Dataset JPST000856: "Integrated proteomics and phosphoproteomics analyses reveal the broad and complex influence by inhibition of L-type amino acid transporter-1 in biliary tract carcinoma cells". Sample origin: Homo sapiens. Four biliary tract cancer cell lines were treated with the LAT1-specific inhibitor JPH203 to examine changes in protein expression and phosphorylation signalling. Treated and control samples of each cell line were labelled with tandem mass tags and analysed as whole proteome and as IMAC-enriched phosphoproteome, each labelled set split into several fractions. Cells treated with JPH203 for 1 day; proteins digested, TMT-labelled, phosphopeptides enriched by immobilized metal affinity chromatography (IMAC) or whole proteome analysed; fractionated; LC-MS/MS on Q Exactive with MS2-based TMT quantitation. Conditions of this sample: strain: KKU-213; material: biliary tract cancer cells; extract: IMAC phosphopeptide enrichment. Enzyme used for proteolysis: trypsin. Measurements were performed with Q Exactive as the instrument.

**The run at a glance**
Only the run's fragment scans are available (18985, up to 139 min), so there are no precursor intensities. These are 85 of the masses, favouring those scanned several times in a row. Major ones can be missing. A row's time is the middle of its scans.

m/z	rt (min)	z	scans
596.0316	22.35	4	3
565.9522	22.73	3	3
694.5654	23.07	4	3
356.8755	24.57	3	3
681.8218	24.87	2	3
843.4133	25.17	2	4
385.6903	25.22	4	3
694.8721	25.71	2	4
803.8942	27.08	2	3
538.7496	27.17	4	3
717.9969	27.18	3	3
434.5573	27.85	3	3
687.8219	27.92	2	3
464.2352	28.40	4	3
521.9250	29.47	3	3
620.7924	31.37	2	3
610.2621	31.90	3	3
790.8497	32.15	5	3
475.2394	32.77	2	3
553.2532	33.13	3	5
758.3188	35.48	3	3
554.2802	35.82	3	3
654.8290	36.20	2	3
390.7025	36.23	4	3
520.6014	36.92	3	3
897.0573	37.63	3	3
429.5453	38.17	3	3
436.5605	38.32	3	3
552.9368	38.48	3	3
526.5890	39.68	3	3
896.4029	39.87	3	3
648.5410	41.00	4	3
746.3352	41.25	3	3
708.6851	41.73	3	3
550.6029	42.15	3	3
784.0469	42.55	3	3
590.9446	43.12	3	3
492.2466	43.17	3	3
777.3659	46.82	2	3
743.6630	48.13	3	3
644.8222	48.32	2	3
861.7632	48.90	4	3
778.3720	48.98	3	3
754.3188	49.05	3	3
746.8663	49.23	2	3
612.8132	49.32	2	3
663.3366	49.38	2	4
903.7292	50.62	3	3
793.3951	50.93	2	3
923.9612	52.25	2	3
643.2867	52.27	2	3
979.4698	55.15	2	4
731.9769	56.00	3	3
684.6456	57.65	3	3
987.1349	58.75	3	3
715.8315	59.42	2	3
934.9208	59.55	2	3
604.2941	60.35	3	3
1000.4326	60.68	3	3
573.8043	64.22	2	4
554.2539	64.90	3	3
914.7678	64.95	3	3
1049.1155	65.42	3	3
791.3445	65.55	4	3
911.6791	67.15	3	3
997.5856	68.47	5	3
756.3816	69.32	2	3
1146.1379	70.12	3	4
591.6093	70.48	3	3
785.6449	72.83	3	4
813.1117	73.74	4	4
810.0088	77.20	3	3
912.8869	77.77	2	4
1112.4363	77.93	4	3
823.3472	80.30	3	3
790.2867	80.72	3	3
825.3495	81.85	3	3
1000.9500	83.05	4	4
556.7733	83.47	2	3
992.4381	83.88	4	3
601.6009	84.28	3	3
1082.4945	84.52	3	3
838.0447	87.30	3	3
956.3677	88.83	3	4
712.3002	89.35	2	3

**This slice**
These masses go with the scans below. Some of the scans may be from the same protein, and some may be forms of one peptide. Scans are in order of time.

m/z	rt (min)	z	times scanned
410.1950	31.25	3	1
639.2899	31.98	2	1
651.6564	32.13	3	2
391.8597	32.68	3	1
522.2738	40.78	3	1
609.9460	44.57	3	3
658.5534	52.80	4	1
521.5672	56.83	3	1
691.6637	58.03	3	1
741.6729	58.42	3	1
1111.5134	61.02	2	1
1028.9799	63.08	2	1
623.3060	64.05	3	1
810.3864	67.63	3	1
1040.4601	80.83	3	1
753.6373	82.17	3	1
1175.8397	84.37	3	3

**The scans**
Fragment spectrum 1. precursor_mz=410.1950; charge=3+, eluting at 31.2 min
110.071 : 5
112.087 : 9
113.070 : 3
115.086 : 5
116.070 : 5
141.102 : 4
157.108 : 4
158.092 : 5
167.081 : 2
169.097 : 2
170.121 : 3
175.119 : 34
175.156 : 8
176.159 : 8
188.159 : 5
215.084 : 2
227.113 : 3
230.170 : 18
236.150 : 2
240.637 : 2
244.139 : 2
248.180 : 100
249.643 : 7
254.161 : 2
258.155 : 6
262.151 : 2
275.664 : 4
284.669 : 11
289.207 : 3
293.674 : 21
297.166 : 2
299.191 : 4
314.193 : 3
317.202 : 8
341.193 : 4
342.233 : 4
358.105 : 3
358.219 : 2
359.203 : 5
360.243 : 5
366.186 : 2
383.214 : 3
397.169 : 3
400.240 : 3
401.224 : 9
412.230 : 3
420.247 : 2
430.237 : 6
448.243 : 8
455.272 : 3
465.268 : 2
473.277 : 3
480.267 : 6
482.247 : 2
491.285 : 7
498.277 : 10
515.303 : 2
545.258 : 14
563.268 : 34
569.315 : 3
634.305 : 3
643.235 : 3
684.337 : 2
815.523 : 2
Peak assignments: y1 (175.119); y4 (515.303); y4++ (258.155); y5++ (293.674); b1 (397.169); b3 (643.235); y1-H2O (157.108); y1-NH3 (158.092); y2-NH3 (314.193); y3-H2O (400.240); y3-NH3 (401.224); y4-NH3 (498.277); y4-NH3++ (249.643); y5-NH3 (569.315); y5-H2O++ (284.669); y6-NH3 (684.337); b3-H3PO4 (545.258); PSR internal (341.193); APSR internal (412.230); R-NH3 immonium (112.087); intact tag (230.170)
Putative IDs:
  [+229.1629]-S[+79.9663]MDAPSRR - 99%
Protein: U2 snRNP-associated SURP motif-containing protein (U2SURP, O15042)

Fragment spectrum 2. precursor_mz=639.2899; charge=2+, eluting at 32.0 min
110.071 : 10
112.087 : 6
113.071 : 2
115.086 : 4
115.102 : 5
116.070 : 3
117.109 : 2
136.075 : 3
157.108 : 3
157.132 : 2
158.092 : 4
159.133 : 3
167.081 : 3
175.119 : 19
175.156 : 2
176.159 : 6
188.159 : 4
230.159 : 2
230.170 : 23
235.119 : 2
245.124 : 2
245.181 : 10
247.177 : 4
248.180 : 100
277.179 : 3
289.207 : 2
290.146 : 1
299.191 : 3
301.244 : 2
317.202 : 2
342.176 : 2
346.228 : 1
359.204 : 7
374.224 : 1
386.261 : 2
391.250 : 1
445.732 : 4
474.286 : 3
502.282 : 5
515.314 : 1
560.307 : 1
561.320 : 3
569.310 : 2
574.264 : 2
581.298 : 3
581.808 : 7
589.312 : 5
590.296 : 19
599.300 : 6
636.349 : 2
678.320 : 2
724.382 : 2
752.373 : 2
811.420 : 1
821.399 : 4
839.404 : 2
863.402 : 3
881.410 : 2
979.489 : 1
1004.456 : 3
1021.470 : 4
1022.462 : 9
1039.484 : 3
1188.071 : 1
Peak assignments: y1 (175.119); y3 (359.204); b1 (317.202); b2 (374.224); b3 (502.282); b4 (589.312); b5 (752.373); y1-H2O (157.108); y1-NH3 (158.092); y2-NH3 (245.124); y3-NH3 (342.176); y6-H3PO4 (678.320); y8-H3PO4 (863.402); b6-H3PO4 (821.399); a1 (289.207); a2 (346.228); a3 (474.286); a4 (561.320); a5 (724.382); parent-H3PO4++ (590.296); R-NH3 immonium (112.087); Y immonium (136.075); intact tag (230.170)
Putative IDs:
  [+229.1629]-SGQSYS[+79.9663]PSR - 99%
Protein: ATPase WRNIP1 (WRNIP1, Q96S55)

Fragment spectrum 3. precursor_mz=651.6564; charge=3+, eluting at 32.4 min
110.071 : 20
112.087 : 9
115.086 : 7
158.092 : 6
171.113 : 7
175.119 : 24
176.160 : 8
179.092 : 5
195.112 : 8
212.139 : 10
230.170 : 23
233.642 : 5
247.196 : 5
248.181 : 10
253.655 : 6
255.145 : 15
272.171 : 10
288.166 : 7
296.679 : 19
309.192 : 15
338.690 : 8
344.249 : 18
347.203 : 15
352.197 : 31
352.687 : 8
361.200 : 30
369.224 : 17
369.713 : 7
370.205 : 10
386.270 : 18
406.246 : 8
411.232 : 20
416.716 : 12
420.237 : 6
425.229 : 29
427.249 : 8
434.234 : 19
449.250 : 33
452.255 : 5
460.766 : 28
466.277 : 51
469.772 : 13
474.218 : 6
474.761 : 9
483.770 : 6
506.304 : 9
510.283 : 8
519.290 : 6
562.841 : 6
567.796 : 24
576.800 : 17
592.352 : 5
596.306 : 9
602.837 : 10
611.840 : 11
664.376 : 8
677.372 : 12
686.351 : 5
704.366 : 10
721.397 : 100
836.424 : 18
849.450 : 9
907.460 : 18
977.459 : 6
Peak assignments: y1 (175.119); y2 (272.171); y3 (369.224); y4 (466.277); y4++ (233.642); y6 (664.376); y7 (721.397); y7++ (361.200); y8 (836.424); y9 (907.460); y11++ (567.796); b1 (386.270); b5++ (474.218); y1-NH3 (158.092); y2-NH3 (255.145); y3-NH3 (352.197); y4-NH3 (449.250); y7-NH3 (704.366); y7-NH3++ (352.687); b2-NH3 (506.304); b2-NH3++ (253.655); b3-H3PO4 (592.352); b3-H3PO4++ (296.679); b5-H3PO4 (849.450); b5-H3PO4++ (425.229); b6-H3PO4++ (474.761); b7-H3PO4++ (510.283); b9-H3PO4++ (596.306); VA internal (171.113); PP internal (195.112); H immonium (110.071); R-NH3 immonium (112.087); intact tag (230.170)
Putative IDs:
  [+229.1629]-RHS[+79.9663]EQVAN[+0.9840]GPTPPPR - 90%
Protein: Protein FAM83G (FAM83G, A6ND36)

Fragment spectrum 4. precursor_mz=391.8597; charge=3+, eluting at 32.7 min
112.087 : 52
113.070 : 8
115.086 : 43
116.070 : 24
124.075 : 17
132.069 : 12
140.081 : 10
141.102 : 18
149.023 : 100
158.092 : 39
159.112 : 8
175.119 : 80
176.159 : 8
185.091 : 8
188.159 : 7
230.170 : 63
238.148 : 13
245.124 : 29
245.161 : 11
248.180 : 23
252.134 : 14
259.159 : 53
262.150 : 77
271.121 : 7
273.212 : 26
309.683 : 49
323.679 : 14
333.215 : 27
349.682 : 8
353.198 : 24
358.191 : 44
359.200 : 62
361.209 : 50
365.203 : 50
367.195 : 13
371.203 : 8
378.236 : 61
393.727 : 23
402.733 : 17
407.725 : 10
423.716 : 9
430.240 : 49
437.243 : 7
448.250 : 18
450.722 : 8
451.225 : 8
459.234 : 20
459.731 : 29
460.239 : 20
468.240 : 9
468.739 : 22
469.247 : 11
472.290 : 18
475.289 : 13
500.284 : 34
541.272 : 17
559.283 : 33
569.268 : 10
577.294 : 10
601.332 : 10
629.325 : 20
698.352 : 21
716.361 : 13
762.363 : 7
Peak assignments: y1 (175.119); y2 (262.150); b1 (361.209); b2++ (259.159); b3++ (323.679); y1-NH3 (158.092); y2-NH3 (245.124); y4-H3PO4 (430.240); y5-H3PO4 (559.283); b2-NH3 (500.284); b3-NH3 (629.325); b4-H3PO4++ (358.191); b5-H3PO4++ (407.725); a1 (333.215); parent-H3PO4+++ (359.200); R-NH3 immonium (112.087); intact tag (230.170)
Putative IDs:
  [+229.1629]-MRES[+79.9663]VSR - 85%
  [+229.1629]-MRESVS[+79.9663]R - 10%
Too few site-determining ions to place the modification firmly.
Protein: RAF proto-oncogene serine/threonine-protein kinase (RAF1, P04049)

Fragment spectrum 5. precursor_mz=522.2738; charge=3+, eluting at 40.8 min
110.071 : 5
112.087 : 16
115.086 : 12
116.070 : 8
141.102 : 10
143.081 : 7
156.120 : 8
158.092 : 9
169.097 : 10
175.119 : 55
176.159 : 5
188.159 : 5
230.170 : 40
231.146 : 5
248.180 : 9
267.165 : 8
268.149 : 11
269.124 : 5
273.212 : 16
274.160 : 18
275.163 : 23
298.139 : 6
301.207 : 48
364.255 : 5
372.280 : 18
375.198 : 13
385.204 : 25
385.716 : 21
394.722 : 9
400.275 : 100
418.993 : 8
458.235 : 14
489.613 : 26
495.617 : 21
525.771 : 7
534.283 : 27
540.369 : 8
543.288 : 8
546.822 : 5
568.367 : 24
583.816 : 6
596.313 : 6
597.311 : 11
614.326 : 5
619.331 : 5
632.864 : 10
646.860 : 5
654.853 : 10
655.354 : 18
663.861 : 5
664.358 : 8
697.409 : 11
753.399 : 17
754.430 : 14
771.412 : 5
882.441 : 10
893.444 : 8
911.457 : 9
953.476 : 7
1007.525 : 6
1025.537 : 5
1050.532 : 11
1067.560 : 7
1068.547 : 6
Peak assignments: y1 (175.119); y3 (375.198); b1 (301.207); b2 (400.275); b4 (568.367); b5 (697.409); b6 (754.430); y1-NH3 (158.092); y4-H3PO4 (458.235); y7-H3PO4++ (385.716); y10-H3PO4 (1067.560); y10-H3PO4++ (534.283); y11-H3PO4++ (583.816); b9-H3PO4++ (546.822); b11-H3PO4++ (646.860); a1 (273.212); a2 (372.280); a4 (540.369); parent-H3PO4+++ (489.613); PA-CO internal (141.102); PA internal (169.097); PAE internal (298.139); R-NH3 immonium (112.087); intact tag (230.170)
Putative IDs:
  [+229.1629]-AVPAEGVRT[+79.9663]AER - 99%
Protein: Mannosyl-oligosaccharide glucosidase (MOGS, Q13724)

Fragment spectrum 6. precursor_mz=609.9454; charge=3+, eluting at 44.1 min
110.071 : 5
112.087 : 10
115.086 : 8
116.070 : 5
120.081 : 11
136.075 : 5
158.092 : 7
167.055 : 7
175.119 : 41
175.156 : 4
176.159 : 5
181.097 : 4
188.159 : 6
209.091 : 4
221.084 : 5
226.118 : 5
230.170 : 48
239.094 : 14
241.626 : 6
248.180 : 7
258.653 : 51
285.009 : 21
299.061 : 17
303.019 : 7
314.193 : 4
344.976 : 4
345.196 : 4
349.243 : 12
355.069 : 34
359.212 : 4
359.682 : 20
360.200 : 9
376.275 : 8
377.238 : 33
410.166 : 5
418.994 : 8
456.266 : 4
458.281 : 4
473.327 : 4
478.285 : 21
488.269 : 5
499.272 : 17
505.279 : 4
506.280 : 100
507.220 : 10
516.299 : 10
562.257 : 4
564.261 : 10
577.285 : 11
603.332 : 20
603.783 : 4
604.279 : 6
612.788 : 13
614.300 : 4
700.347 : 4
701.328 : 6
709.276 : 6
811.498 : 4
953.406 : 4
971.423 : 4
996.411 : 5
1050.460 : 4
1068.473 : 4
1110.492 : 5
Peak assignments: y1 (175.119); y4 (516.299); y4++ (258.653); y6++ (359.682); b1 (377.238); b2 (506.280); b3 (603.332); y1-NH3 (158.092); y2-NH3 (314.193); y4-NH3 (499.272); y5-NH3 (614.300); y6-H2O (700.347); y6-NH3 (701.328); y10-H3PO4++ (564.261); y11-H3PO4++ (612.788); b2-H2O (488.269); a1 (349.243); a2 (478.285); parent-H3PO4+++ (577.285); PQ internal (226.118); R-NH3 immonium (112.087); F immonium (120.081); intact tag (230.170)
Putative IDs:
  [+229.1629]-FEPPQS[+79.9663]DSDGQRR - 98%
Protein: U2 snRNP-associated SURP motif-containing protein (U2SURP, O15042)

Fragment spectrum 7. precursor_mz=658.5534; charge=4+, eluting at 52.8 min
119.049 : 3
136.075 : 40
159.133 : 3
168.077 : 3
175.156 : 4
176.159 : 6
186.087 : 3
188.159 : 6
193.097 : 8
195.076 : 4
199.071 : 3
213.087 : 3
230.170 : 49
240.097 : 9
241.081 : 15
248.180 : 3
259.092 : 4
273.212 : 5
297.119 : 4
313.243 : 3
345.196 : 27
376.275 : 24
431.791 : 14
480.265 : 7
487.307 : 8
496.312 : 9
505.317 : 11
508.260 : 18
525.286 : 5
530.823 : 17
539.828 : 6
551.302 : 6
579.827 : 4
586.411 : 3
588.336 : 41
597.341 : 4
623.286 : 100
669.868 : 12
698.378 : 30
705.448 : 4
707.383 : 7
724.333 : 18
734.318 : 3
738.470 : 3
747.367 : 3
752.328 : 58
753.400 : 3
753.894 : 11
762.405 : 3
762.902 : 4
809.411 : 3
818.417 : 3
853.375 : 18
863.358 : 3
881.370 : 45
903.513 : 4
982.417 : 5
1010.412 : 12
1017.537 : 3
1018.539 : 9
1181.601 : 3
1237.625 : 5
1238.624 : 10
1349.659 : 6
Peak assignments: y1 (376.275); y2 (505.317); y3++ (431.791); y4++ (496.312); y8++ (747.367); b1 (345.196); b2 (508.260); b3 (623.286); b4 (752.328); b5 (881.370); b6 (1010.412); y2-H2O (487.307); y5-H3PO4++ (530.823); y6-H3PO4++ (588.336); y7-H3PO4++ (669.868); y8-H3PO4++ (698.378); y9-H3PO4++ (762.405); b4-H2O (734.318); b5-H2O (863.358); a2 (480.265); a4 (724.333); a5 (853.375); a6 (982.417); QG internal (186.087); EE-H2O internal (241.081); EE internal (259.092); Y immonium (136.075); intact tag (230.170); y9-H3PO4++ isotope (762.902)
Putative IDs:
  [+229.1629]-DYDEEEQGYDS[+79.9663]EK[+229.1629]EK[+229.1629] - 99%
Protein: Serine/arginine-rich splicing factor 11 (SRSF11, Q05519)

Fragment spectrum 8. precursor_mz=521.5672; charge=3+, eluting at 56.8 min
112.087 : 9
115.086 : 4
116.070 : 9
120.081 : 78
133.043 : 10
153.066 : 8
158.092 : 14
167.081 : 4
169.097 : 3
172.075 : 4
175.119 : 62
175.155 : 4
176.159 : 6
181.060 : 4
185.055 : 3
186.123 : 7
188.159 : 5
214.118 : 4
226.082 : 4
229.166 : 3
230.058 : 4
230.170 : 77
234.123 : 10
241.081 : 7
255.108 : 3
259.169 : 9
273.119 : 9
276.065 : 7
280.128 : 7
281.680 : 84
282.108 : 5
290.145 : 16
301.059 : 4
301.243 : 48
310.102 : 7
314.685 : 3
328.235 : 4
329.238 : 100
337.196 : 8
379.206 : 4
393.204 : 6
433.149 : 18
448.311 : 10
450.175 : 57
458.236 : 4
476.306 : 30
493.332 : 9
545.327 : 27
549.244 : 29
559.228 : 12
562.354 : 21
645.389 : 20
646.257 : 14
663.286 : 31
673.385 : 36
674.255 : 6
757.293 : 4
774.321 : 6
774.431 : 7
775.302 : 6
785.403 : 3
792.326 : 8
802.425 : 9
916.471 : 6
Peak assignments: y1 (175.119); y2 (290.145); y3 (450.175); y4 (549.244); y5 (663.286); y6 (792.326); b1 (329.238); b2 (476.306); y1-NH3 (158.092); y2-NH3 (273.119); y3-NH3 (433.149); y5-NH3 (646.257); y6-H2O (774.321); y6-NH3 (775.302); b3-H3PO4 (545.327); b4-H3PO4 (673.385); b5-H3PO4 (802.425); b6-H3PO4 (916.471); a1 (301.243); a2 (448.311); NV-CO internal (186.123); NV internal (214.118); C[+57.0215]D internal (276.065); R-NH3 immonium (112.087); F immonium (120.081); C(cam) immonium (133.043); intact tag (230.170)
Putative IDs:
  [+229.1629]-VFS[+79.9663]QENVC[+57.0215]DR - 99%
Protein: CRACD-like protein (CRACDL, Q6NV74)

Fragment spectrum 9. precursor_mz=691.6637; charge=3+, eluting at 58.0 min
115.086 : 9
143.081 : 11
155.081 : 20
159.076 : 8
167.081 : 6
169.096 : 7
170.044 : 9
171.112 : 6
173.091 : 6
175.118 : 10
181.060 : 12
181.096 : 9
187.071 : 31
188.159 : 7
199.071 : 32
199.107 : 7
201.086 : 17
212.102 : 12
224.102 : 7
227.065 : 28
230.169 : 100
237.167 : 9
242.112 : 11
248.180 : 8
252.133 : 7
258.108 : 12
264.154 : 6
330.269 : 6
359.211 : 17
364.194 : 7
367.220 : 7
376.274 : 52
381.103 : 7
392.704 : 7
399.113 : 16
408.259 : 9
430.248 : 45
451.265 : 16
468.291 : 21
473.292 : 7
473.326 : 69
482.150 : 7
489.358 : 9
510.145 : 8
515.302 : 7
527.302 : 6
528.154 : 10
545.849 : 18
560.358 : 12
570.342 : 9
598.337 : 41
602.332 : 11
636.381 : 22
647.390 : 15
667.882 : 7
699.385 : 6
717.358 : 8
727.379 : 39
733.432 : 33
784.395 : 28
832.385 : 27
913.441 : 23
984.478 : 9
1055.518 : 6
Peak assignments: y1 (376.274); y2 (489.358); b3 (515.302); b4 (602.332); b5 (717.358); b6 (832.385); b7-H2O (913.441); intact tag (230.169)
Putative IDs:
  [+229.1629]-GIDSDDVQDN[+0.9840]S[+79.9663]QLK[+229.1629] - 35%
  [+229.1629]-GIDSDDVQDNS[+79.9663]QLK[+229.1629] as its M+1 isotope - 15%
  [+229.1629]-GIDSDDVQ[+0.9840]DNS[+79.9663]QLK[+229.1629] - 10%
  [+229.1629]-GIDSDDVQDNS[+79.9663]Q[+0.9840]LK[+229.1629] - 5%
The extra dalton could be deamidation or an isotope peak.
Protein: ATPase family AAA domain-containing protein 5 (ATAD5, Q96QE3), if the peptide is right

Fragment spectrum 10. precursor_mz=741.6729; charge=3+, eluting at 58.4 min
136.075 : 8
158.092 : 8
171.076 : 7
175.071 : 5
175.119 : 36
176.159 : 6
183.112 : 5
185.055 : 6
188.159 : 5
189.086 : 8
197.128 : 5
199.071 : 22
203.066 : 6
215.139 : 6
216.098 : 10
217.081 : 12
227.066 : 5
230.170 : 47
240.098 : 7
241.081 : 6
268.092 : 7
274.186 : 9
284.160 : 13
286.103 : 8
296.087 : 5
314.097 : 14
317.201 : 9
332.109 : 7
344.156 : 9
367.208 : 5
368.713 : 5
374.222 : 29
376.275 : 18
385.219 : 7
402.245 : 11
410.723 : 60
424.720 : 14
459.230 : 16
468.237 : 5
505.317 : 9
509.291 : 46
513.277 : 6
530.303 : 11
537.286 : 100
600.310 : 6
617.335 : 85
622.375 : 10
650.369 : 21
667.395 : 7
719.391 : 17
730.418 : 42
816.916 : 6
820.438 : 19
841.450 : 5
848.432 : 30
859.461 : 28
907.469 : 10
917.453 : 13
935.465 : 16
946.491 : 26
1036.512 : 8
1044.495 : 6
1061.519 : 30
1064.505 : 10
Peak assignments: y1 (175.119); y2 (274.186); y3 (402.245); y4 (530.303); y5 (617.335); y6 (730.418); y7 (859.461); y8 (946.491); y9 (1061.519); b1 (317.201); b2 (374.222); b3 (537.286); b4 (650.369); y1-NH3 (158.092); y3-NH3 (385.219); y4-NH3 (513.277); y5-NH3 (600.310); y7-H2O (841.450); y9-NH3 (1044.495); b5-H2O (719.391); b6-H2O (848.432); b7-H3PO4 (935.465); b8-H3PO4 (1064.505); a3 (509.291); a4 (622.375); N[+0.9840]S-CO internal (175.071); N[+0.9840]S-H2O internal (185.055); SE-CO internal (189.086); SE-H2O internal (199.071); N[+0.9840]S internal (203.066); SQ internal (216.098); SE internal (217.081); EN[+0.9840]S-H2O internal (314.097); EN[+0.9840]S internal (332.109); SQQ internal (344.156); Y immonium (136.075); intact tag (230.170)
Putative IDs:
  [+229.1629]-SGYISES[+79.9663]EN[+0.9840]SEISQQVR - 55%
  [+229.1629]-SGYIS[+79.9663]ESENSEISQQVR as its M+1 isotope - 35%
Protein: ATPase family AAA domain-containing protein 5 (ATAD5, Q96QE3)

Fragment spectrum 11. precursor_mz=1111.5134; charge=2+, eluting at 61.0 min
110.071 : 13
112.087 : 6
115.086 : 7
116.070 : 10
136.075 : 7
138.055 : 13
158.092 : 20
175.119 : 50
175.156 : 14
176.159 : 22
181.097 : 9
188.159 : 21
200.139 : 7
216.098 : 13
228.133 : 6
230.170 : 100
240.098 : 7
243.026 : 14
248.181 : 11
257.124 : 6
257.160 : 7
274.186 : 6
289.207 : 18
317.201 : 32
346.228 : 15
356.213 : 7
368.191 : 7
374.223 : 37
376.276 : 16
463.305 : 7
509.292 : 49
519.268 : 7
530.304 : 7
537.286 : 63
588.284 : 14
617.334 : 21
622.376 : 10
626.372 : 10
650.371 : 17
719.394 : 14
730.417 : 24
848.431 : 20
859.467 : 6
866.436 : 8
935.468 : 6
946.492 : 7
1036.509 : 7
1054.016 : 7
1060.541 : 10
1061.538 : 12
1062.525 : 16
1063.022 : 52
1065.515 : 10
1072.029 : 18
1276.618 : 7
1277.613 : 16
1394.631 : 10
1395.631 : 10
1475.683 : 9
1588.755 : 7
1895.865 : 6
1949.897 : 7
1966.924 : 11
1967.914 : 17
Peak assignments: y1 (175.119); y2 (274.186); y4 (530.304); y5 (617.334); y6 (730.417); y7 (859.467); y8 (946.492); y9 (1060.541); y11 (1276.618); b1 (317.201); b2 (374.223); b3 (537.286); b4 (650.371); y1-NH3 (158.092); y2-NH3 (257.160); b2-H2O (356.213); b5-H3PO4 (719.394); b6-H3PO4 (848.431); b7-H3PO4 (935.468); b11-H3PO4 (1394.631); a1 (289.207); a2 (346.228); a3 (509.292); a4 (622.376); parent-H3PO4++ (1062.525); QV-CO internal (200.139); SQ internal (216.098); QV internal (228.133); QQ internal (257.124); R-NH3 immonium (112.087); Y immonium (136.075); intact tag (230.170); y9 isotope (1061.538); b11-H3PO4 isotope (1395.631)
Putative IDs:
  [+229.1629]-SGYIS[+79.9663]ESENSEISQQVR - 70%
  [+229.1629]-SGYISES[+79.9663]ENSEISQQVR - 25%
Too few site-determining ions to place the modification firmly.
Protein: ATPase family AAA domain-containing protein 5 (ATAD5, Q96QE3)

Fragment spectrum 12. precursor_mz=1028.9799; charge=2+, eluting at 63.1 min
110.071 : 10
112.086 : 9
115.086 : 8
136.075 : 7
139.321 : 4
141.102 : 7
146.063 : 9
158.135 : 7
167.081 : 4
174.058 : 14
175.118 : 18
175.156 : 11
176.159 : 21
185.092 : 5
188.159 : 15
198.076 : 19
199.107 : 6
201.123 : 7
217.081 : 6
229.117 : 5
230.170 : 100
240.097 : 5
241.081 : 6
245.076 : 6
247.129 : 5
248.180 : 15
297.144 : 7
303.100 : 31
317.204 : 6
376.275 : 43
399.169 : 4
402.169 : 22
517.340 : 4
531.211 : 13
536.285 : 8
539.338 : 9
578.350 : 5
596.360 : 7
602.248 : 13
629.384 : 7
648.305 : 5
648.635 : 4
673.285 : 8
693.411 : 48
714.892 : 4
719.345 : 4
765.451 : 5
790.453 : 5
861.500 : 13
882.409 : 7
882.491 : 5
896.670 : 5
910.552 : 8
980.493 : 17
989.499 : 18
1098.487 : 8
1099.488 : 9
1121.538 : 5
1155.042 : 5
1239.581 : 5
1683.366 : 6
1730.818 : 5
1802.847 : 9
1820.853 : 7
Peak assignments: y1 (376.275); y2 (539.338); y3 (596.360); y4 (693.411); y6 (861.500); b1 (174.058); b2 (303.100); b3 (402.169); b4 (531.211); b5 (602.248); b6 (673.285); y3-H2O (578.350); y12-H3PO4++ (714.892); b10-H3PO4 (1098.487); a1 (146.063); R-NH3 immonium (112.086); Y immonium (136.075); intact tag (230.170); b10-H3PO4 isotope (1099.488)
Putative IDs:
  [+42.0106]-MEVEAAEARS[+79.9663]PAPGYK[+229.1629] - 99%
Protein: Zinc finger protein 668 (ZNF668, Q96K58)

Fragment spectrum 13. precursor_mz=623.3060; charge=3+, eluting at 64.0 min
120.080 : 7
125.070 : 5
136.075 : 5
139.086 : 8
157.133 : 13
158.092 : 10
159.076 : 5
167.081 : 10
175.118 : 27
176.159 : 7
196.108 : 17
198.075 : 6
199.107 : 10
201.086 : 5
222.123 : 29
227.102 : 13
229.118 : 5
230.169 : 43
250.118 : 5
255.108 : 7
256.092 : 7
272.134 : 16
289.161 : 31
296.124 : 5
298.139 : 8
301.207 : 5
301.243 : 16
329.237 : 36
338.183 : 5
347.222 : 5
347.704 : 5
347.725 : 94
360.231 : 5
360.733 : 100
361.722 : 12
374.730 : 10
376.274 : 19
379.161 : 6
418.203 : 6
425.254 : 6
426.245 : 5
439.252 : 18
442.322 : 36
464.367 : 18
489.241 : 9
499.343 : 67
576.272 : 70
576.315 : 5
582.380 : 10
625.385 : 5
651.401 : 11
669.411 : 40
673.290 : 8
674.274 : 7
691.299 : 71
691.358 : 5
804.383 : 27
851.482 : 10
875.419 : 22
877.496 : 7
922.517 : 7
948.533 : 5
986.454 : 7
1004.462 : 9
Peak assignments: y1 (175.118); y2 (289.161); y3 (418.203); y4 (489.241); y5 (576.272); y6 (691.299); y7 (804.383); y8 (875.419); y9 (1004.462); b1 (329.237); b2 (442.322); b3 (499.343); y1-NH3 (158.092); y2-NH3 (272.134); y6-H2O (673.290); y6-NH3 (674.274); y9-H2O (986.454); b4-H2O (582.380); b5-H3PO4 (669.411); a1 (301.243); GT internal (159.076); PE-CO internal (199.107); EA internal (201.086); PE internal (227.102); ID internal (229.118); PEA internal (298.139); intact tag (230.169)
Putative IDs:
  [+229.1629]-VLGTS[+79.9663]PEAIDSAENR - 75%
  [+229.1629]-VLGT[+79.9663]SPEAIDSAENR - 25%
Too few site-determining ions to place the modification firmly.
Protein: Multifunctional protein CAD (CAD, P27708)

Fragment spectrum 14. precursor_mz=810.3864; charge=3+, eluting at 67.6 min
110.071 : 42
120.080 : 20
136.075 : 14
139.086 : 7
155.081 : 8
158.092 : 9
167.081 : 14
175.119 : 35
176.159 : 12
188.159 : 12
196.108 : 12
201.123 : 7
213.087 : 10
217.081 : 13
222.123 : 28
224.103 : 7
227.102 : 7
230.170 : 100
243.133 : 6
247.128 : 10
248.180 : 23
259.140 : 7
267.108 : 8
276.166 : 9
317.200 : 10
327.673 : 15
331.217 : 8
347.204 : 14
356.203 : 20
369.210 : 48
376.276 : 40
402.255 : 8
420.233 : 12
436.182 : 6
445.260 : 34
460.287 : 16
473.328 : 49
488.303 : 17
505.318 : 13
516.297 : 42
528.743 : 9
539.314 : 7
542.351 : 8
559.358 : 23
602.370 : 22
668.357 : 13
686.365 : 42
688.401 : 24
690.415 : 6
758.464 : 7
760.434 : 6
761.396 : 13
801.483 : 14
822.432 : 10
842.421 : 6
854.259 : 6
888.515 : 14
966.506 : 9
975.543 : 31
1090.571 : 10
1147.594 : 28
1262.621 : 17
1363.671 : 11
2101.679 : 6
Peak assignments: y1 (175.119); y2 (276.166); y3 (347.204); y4 (460.287); y5 (559.358); y6 (688.401); y7 (801.483); y8 (888.515); y9 (975.543); y10 (1090.571); y11 (1147.594); y12 (1262.621); y13 (1363.671); b1 (317.200); b2 (445.260); b3 (516.297); y1-NH3 (158.092); y2-NH3 (259.140); b5-H3PO4 (686.365); a3 (488.303); intact tag (230.170)
Putative IDs:
  [+229.1629]-SQAT[+79.9663]SPGQTN[+0.9840]GDSSLEVLATR - 90%
Protein: PDZ and LIM domain protein 2 (PDLIM2, Q96JY6)

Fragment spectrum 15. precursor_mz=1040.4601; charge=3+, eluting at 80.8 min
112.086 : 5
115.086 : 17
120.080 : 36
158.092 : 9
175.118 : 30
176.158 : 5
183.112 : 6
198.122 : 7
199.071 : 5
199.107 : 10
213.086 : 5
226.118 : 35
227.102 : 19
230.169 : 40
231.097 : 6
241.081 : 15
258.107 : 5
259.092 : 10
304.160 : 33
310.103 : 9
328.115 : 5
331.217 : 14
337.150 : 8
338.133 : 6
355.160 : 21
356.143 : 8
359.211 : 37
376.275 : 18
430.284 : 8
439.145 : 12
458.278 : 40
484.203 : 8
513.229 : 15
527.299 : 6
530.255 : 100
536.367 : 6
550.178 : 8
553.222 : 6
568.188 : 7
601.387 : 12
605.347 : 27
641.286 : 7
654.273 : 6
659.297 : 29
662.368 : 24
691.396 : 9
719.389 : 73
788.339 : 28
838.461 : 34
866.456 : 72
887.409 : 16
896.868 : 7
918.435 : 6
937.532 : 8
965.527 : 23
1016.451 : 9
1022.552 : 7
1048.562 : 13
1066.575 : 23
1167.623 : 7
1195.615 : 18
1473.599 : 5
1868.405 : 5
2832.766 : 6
Peak assignments: y1 (175.118); y2 (304.160); y4 (530.255); y5 (659.297); y6 (788.339); y7 (887.409); y8 (1016.451); b1 (359.211); b2 (458.278); b3 (605.347); b4 (662.368); b5 (719.389); b6 (866.456); b7 (965.527); b8 (1066.575); b9 (1195.615); y1-NH3 (158.092); y4-NH3 (513.229); y5-H2O (641.286); b8-H2O (1048.562); a1 (331.217); a2 (430.284); a5 (691.396); a6 (838.461); a7 (937.532); a9 (1167.623); PQ-CO internal (198.122); EP-CO internal (199.107); TE-H2O internal (213.086); PQ internal (226.118); EP internal (227.102); TE internal (231.097); EE-H2O internal (241.081); QE internal (258.107); EE internal (259.092); EPQ-H2O internal (337.150); EEP-H2O internal (338.133); EPQ internal (355.160); EEP internal (356.143); EPQE internal (484.203); R-NH3 immonium (112.086); F immonium (120.080); intact tag (230.169)
Putative IDs:
  [+229.1629]-EVFGGFVTEPQEES[+79.9663]EEEVEEPEER - 99%
Protein: Ras GTPase-activating protein-binding protein 1 (G3BP1, Q13283)

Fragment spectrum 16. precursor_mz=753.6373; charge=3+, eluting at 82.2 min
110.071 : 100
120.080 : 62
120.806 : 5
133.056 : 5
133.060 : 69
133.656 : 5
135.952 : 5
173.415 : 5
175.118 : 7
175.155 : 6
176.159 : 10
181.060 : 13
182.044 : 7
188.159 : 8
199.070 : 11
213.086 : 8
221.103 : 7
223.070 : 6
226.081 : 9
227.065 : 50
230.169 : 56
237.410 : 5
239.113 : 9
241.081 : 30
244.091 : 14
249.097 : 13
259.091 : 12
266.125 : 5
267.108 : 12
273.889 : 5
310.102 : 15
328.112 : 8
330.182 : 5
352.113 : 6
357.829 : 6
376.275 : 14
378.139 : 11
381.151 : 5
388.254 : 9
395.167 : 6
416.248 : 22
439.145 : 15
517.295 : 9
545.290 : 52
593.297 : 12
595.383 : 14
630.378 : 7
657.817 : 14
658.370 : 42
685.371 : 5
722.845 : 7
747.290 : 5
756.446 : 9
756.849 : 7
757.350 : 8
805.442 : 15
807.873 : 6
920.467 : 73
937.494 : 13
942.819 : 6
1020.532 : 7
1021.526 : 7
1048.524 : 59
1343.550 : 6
Peak assignments: y1 (133.060); b1 (416.248); b2 (545.290); b3 (658.370); b4 (805.442); b5 (920.467); b6 (1048.524); b7++ (593.297); b8++ (657.817); y2-H2O (244.091); b10-H3PO4++ (756.849); a1 (388.254); a2 (517.295); a3 (630.378); a6 (1020.532); HE-CO internal (239.113); EE-H2O internal (241.081); HE-H2O internal (249.097); EE internal (259.091); QH internal (266.125); HE internal (267.108); DQH internal (381.151); QHE internal (395.167); H immonium (110.071); F immonium (120.080); intact tag (230.169); b10-H3PO4++ isotope (757.350); a6 isotope (1021.526)
Putative IDs:
  [+229.1629]-WELFDQHEES[+79.9663]EEEEN - 99%
Protein: U2 snRNP-associated SURP motif-containing protein (U2SURP, O15042)

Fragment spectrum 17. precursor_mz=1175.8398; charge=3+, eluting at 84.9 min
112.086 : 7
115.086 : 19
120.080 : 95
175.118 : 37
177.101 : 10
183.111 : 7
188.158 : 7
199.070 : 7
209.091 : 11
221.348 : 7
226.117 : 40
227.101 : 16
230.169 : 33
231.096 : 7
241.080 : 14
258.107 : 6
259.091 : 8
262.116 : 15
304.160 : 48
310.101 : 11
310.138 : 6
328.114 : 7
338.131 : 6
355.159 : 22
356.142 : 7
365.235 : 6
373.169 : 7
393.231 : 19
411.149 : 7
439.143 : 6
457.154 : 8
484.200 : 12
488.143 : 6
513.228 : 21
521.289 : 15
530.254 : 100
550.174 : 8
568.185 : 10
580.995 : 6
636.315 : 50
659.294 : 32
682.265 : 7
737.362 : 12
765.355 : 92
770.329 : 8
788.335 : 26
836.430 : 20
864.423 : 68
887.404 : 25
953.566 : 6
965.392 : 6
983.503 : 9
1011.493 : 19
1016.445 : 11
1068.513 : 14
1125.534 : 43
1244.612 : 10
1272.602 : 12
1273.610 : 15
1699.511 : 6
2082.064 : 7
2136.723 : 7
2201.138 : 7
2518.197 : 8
Compared with scan 15, the neutral mass is about 406.14 Da heavier. Shared peaks include that scan's y1, y2, y4, y5, y6, y7 and y8. Shifted by that mass: scan 15's b1 to 765.355 (b4 here), b2 to 864.423 (b5 here), b3 to 1011.493 (b6 here), b4 to 1068.513 (b7 here), b5 to 1125.534 (b8 here).
Peak assignments: y1 (175.118); y2 (304.160); y4 (530.254); y5 (659.294); y6 (788.335); y7 (887.404); y8 (1016.445); b1 (393.231); b2 (521.289); b3 (636.315); b4 (765.355); b5 (864.423); b6 (1011.493); b7 (1068.513); b8 (1125.534); b9 (1272.602); y4-NH3 (513.228); y6-H2O (770.329); a1 (365.235); a4 (737.362); a5 (836.430); a6 (983.503); a9 (1244.612); EP-H2O internal (209.091); PQ internal (226.117); EP internal (227.101); TE internal (231.096); EE-H2O internal (241.080); QE internal (258.107); EE internal (259.091); FGG internal (262.116); EEP-H2O internal (338.131); EPQ internal (355.159); EEP internal (356.142); EPQE internal (484.200); R-NH3 immonium (112.086); F immonium (120.080); intact tag (230.169); b9 isotope (1273.610)
Putative IDs:
  [+229.1629]-YQDEVFGGFVTEPQEES[+79.9663]EEEVEEPEER - 80%
  [+229.1629]-YQDEVFGGFVT[+79.9663]EPQEESEEEVEEPEER - 20%
Too few site-determining ions to place the modification firmly.
Protein: Ras GTPase-activating protein-binding protein 1 (G3BP1, Q13283)

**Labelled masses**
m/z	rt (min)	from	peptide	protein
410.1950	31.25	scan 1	[+229.1629]-S[+79.9663]MDAPSRR	U2SURP
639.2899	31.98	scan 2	[+229.1629]-SGQSYS[+79.9663]PSR	WRNIP1
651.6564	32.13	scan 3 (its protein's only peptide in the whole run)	[+229.1629]-RHS[+79.9663]EQVAN[+0.9840]GPTPPPR	FAM83G (rests on one peptide)
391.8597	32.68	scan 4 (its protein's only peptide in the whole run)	[+229.1629]-MRES[+79.9663]VSR (site uncertain)	RAF1 (rests on one peptide)
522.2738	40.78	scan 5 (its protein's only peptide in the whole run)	[+229.1629]-AVPAEGVRT[+79.9663]AER	MOGS (rests on one peptide)
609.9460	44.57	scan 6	[+229.1629]-FEPPQS[+79.9663]DSDGQRR	U2SURP
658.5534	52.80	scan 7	[+229.1629]-DYDEEEQGYDS[+79.9663]EK[+229.1629]EK[+229.1629]	SRSF11
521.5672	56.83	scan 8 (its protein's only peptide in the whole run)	[+229.1629]-VFS[+79.9663]QENVC[+57.0215]DR	CRACDL (rests on one peptide)
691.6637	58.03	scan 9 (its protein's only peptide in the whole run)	[+229.1629]-GIDSDDVQDN[+0.9840]S[+79.9663]QLK[+229.1629] (only a guess)	ATAD5, if the peptide is right (rests on one peptide)
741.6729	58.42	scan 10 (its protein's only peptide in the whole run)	[+229.1629]-SGYISES[+79.9663]EN[+0.9840]SEISQQVR (modification uncertain)	ATAD5 (rests on one peptide)
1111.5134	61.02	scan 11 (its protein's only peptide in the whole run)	[+229.1629]-SGYIS[+79.9663]ESENSEISQQVR (site uncertain)	ATAD5 (rests on one peptide)
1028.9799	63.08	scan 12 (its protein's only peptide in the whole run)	[+42.0106]-MEVEAAEARS[+79.9663]PAPGYK[+229.1629]	ZNF668 (rests on one peptide)
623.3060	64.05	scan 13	[+229.1629]-VLGTS[+79.9663]PEAIDSAENR (site uncertain)	CAD
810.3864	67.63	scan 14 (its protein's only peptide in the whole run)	[+229.1629]-SQAT[+79.9663]SPGQTN[+0.9840]GDSSLEVLATR	PDLIM2 (rests on one peptide)
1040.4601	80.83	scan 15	[+229.1629]-EVFGGFVTEPQEES[+79.9663]EEEVEEPEER	G3BP1
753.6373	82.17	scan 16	[+229.1629]-WELFDQHEES[+79.9663]EEEEN	U2SURP
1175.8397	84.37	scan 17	[+229.1629]-YQDEVFGGFVTEPQEES[+79.9663]EEEVEEPEER (site uncertain)	G3BP1

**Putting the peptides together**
- Scans 1, 6 and 16: 3 peptides of U2 snRNP-associated SURP motif-containing protein (U2SURP, O15042). These scans cover residues 231-251 and 779-793 of its 1029 residues.
- Scans 15 and 17: 2 peptides of Ras GTPase-activating protein-binding protein 1 (G3BP1, Q13283). These scans cover residues 133-159 of its 466 residues.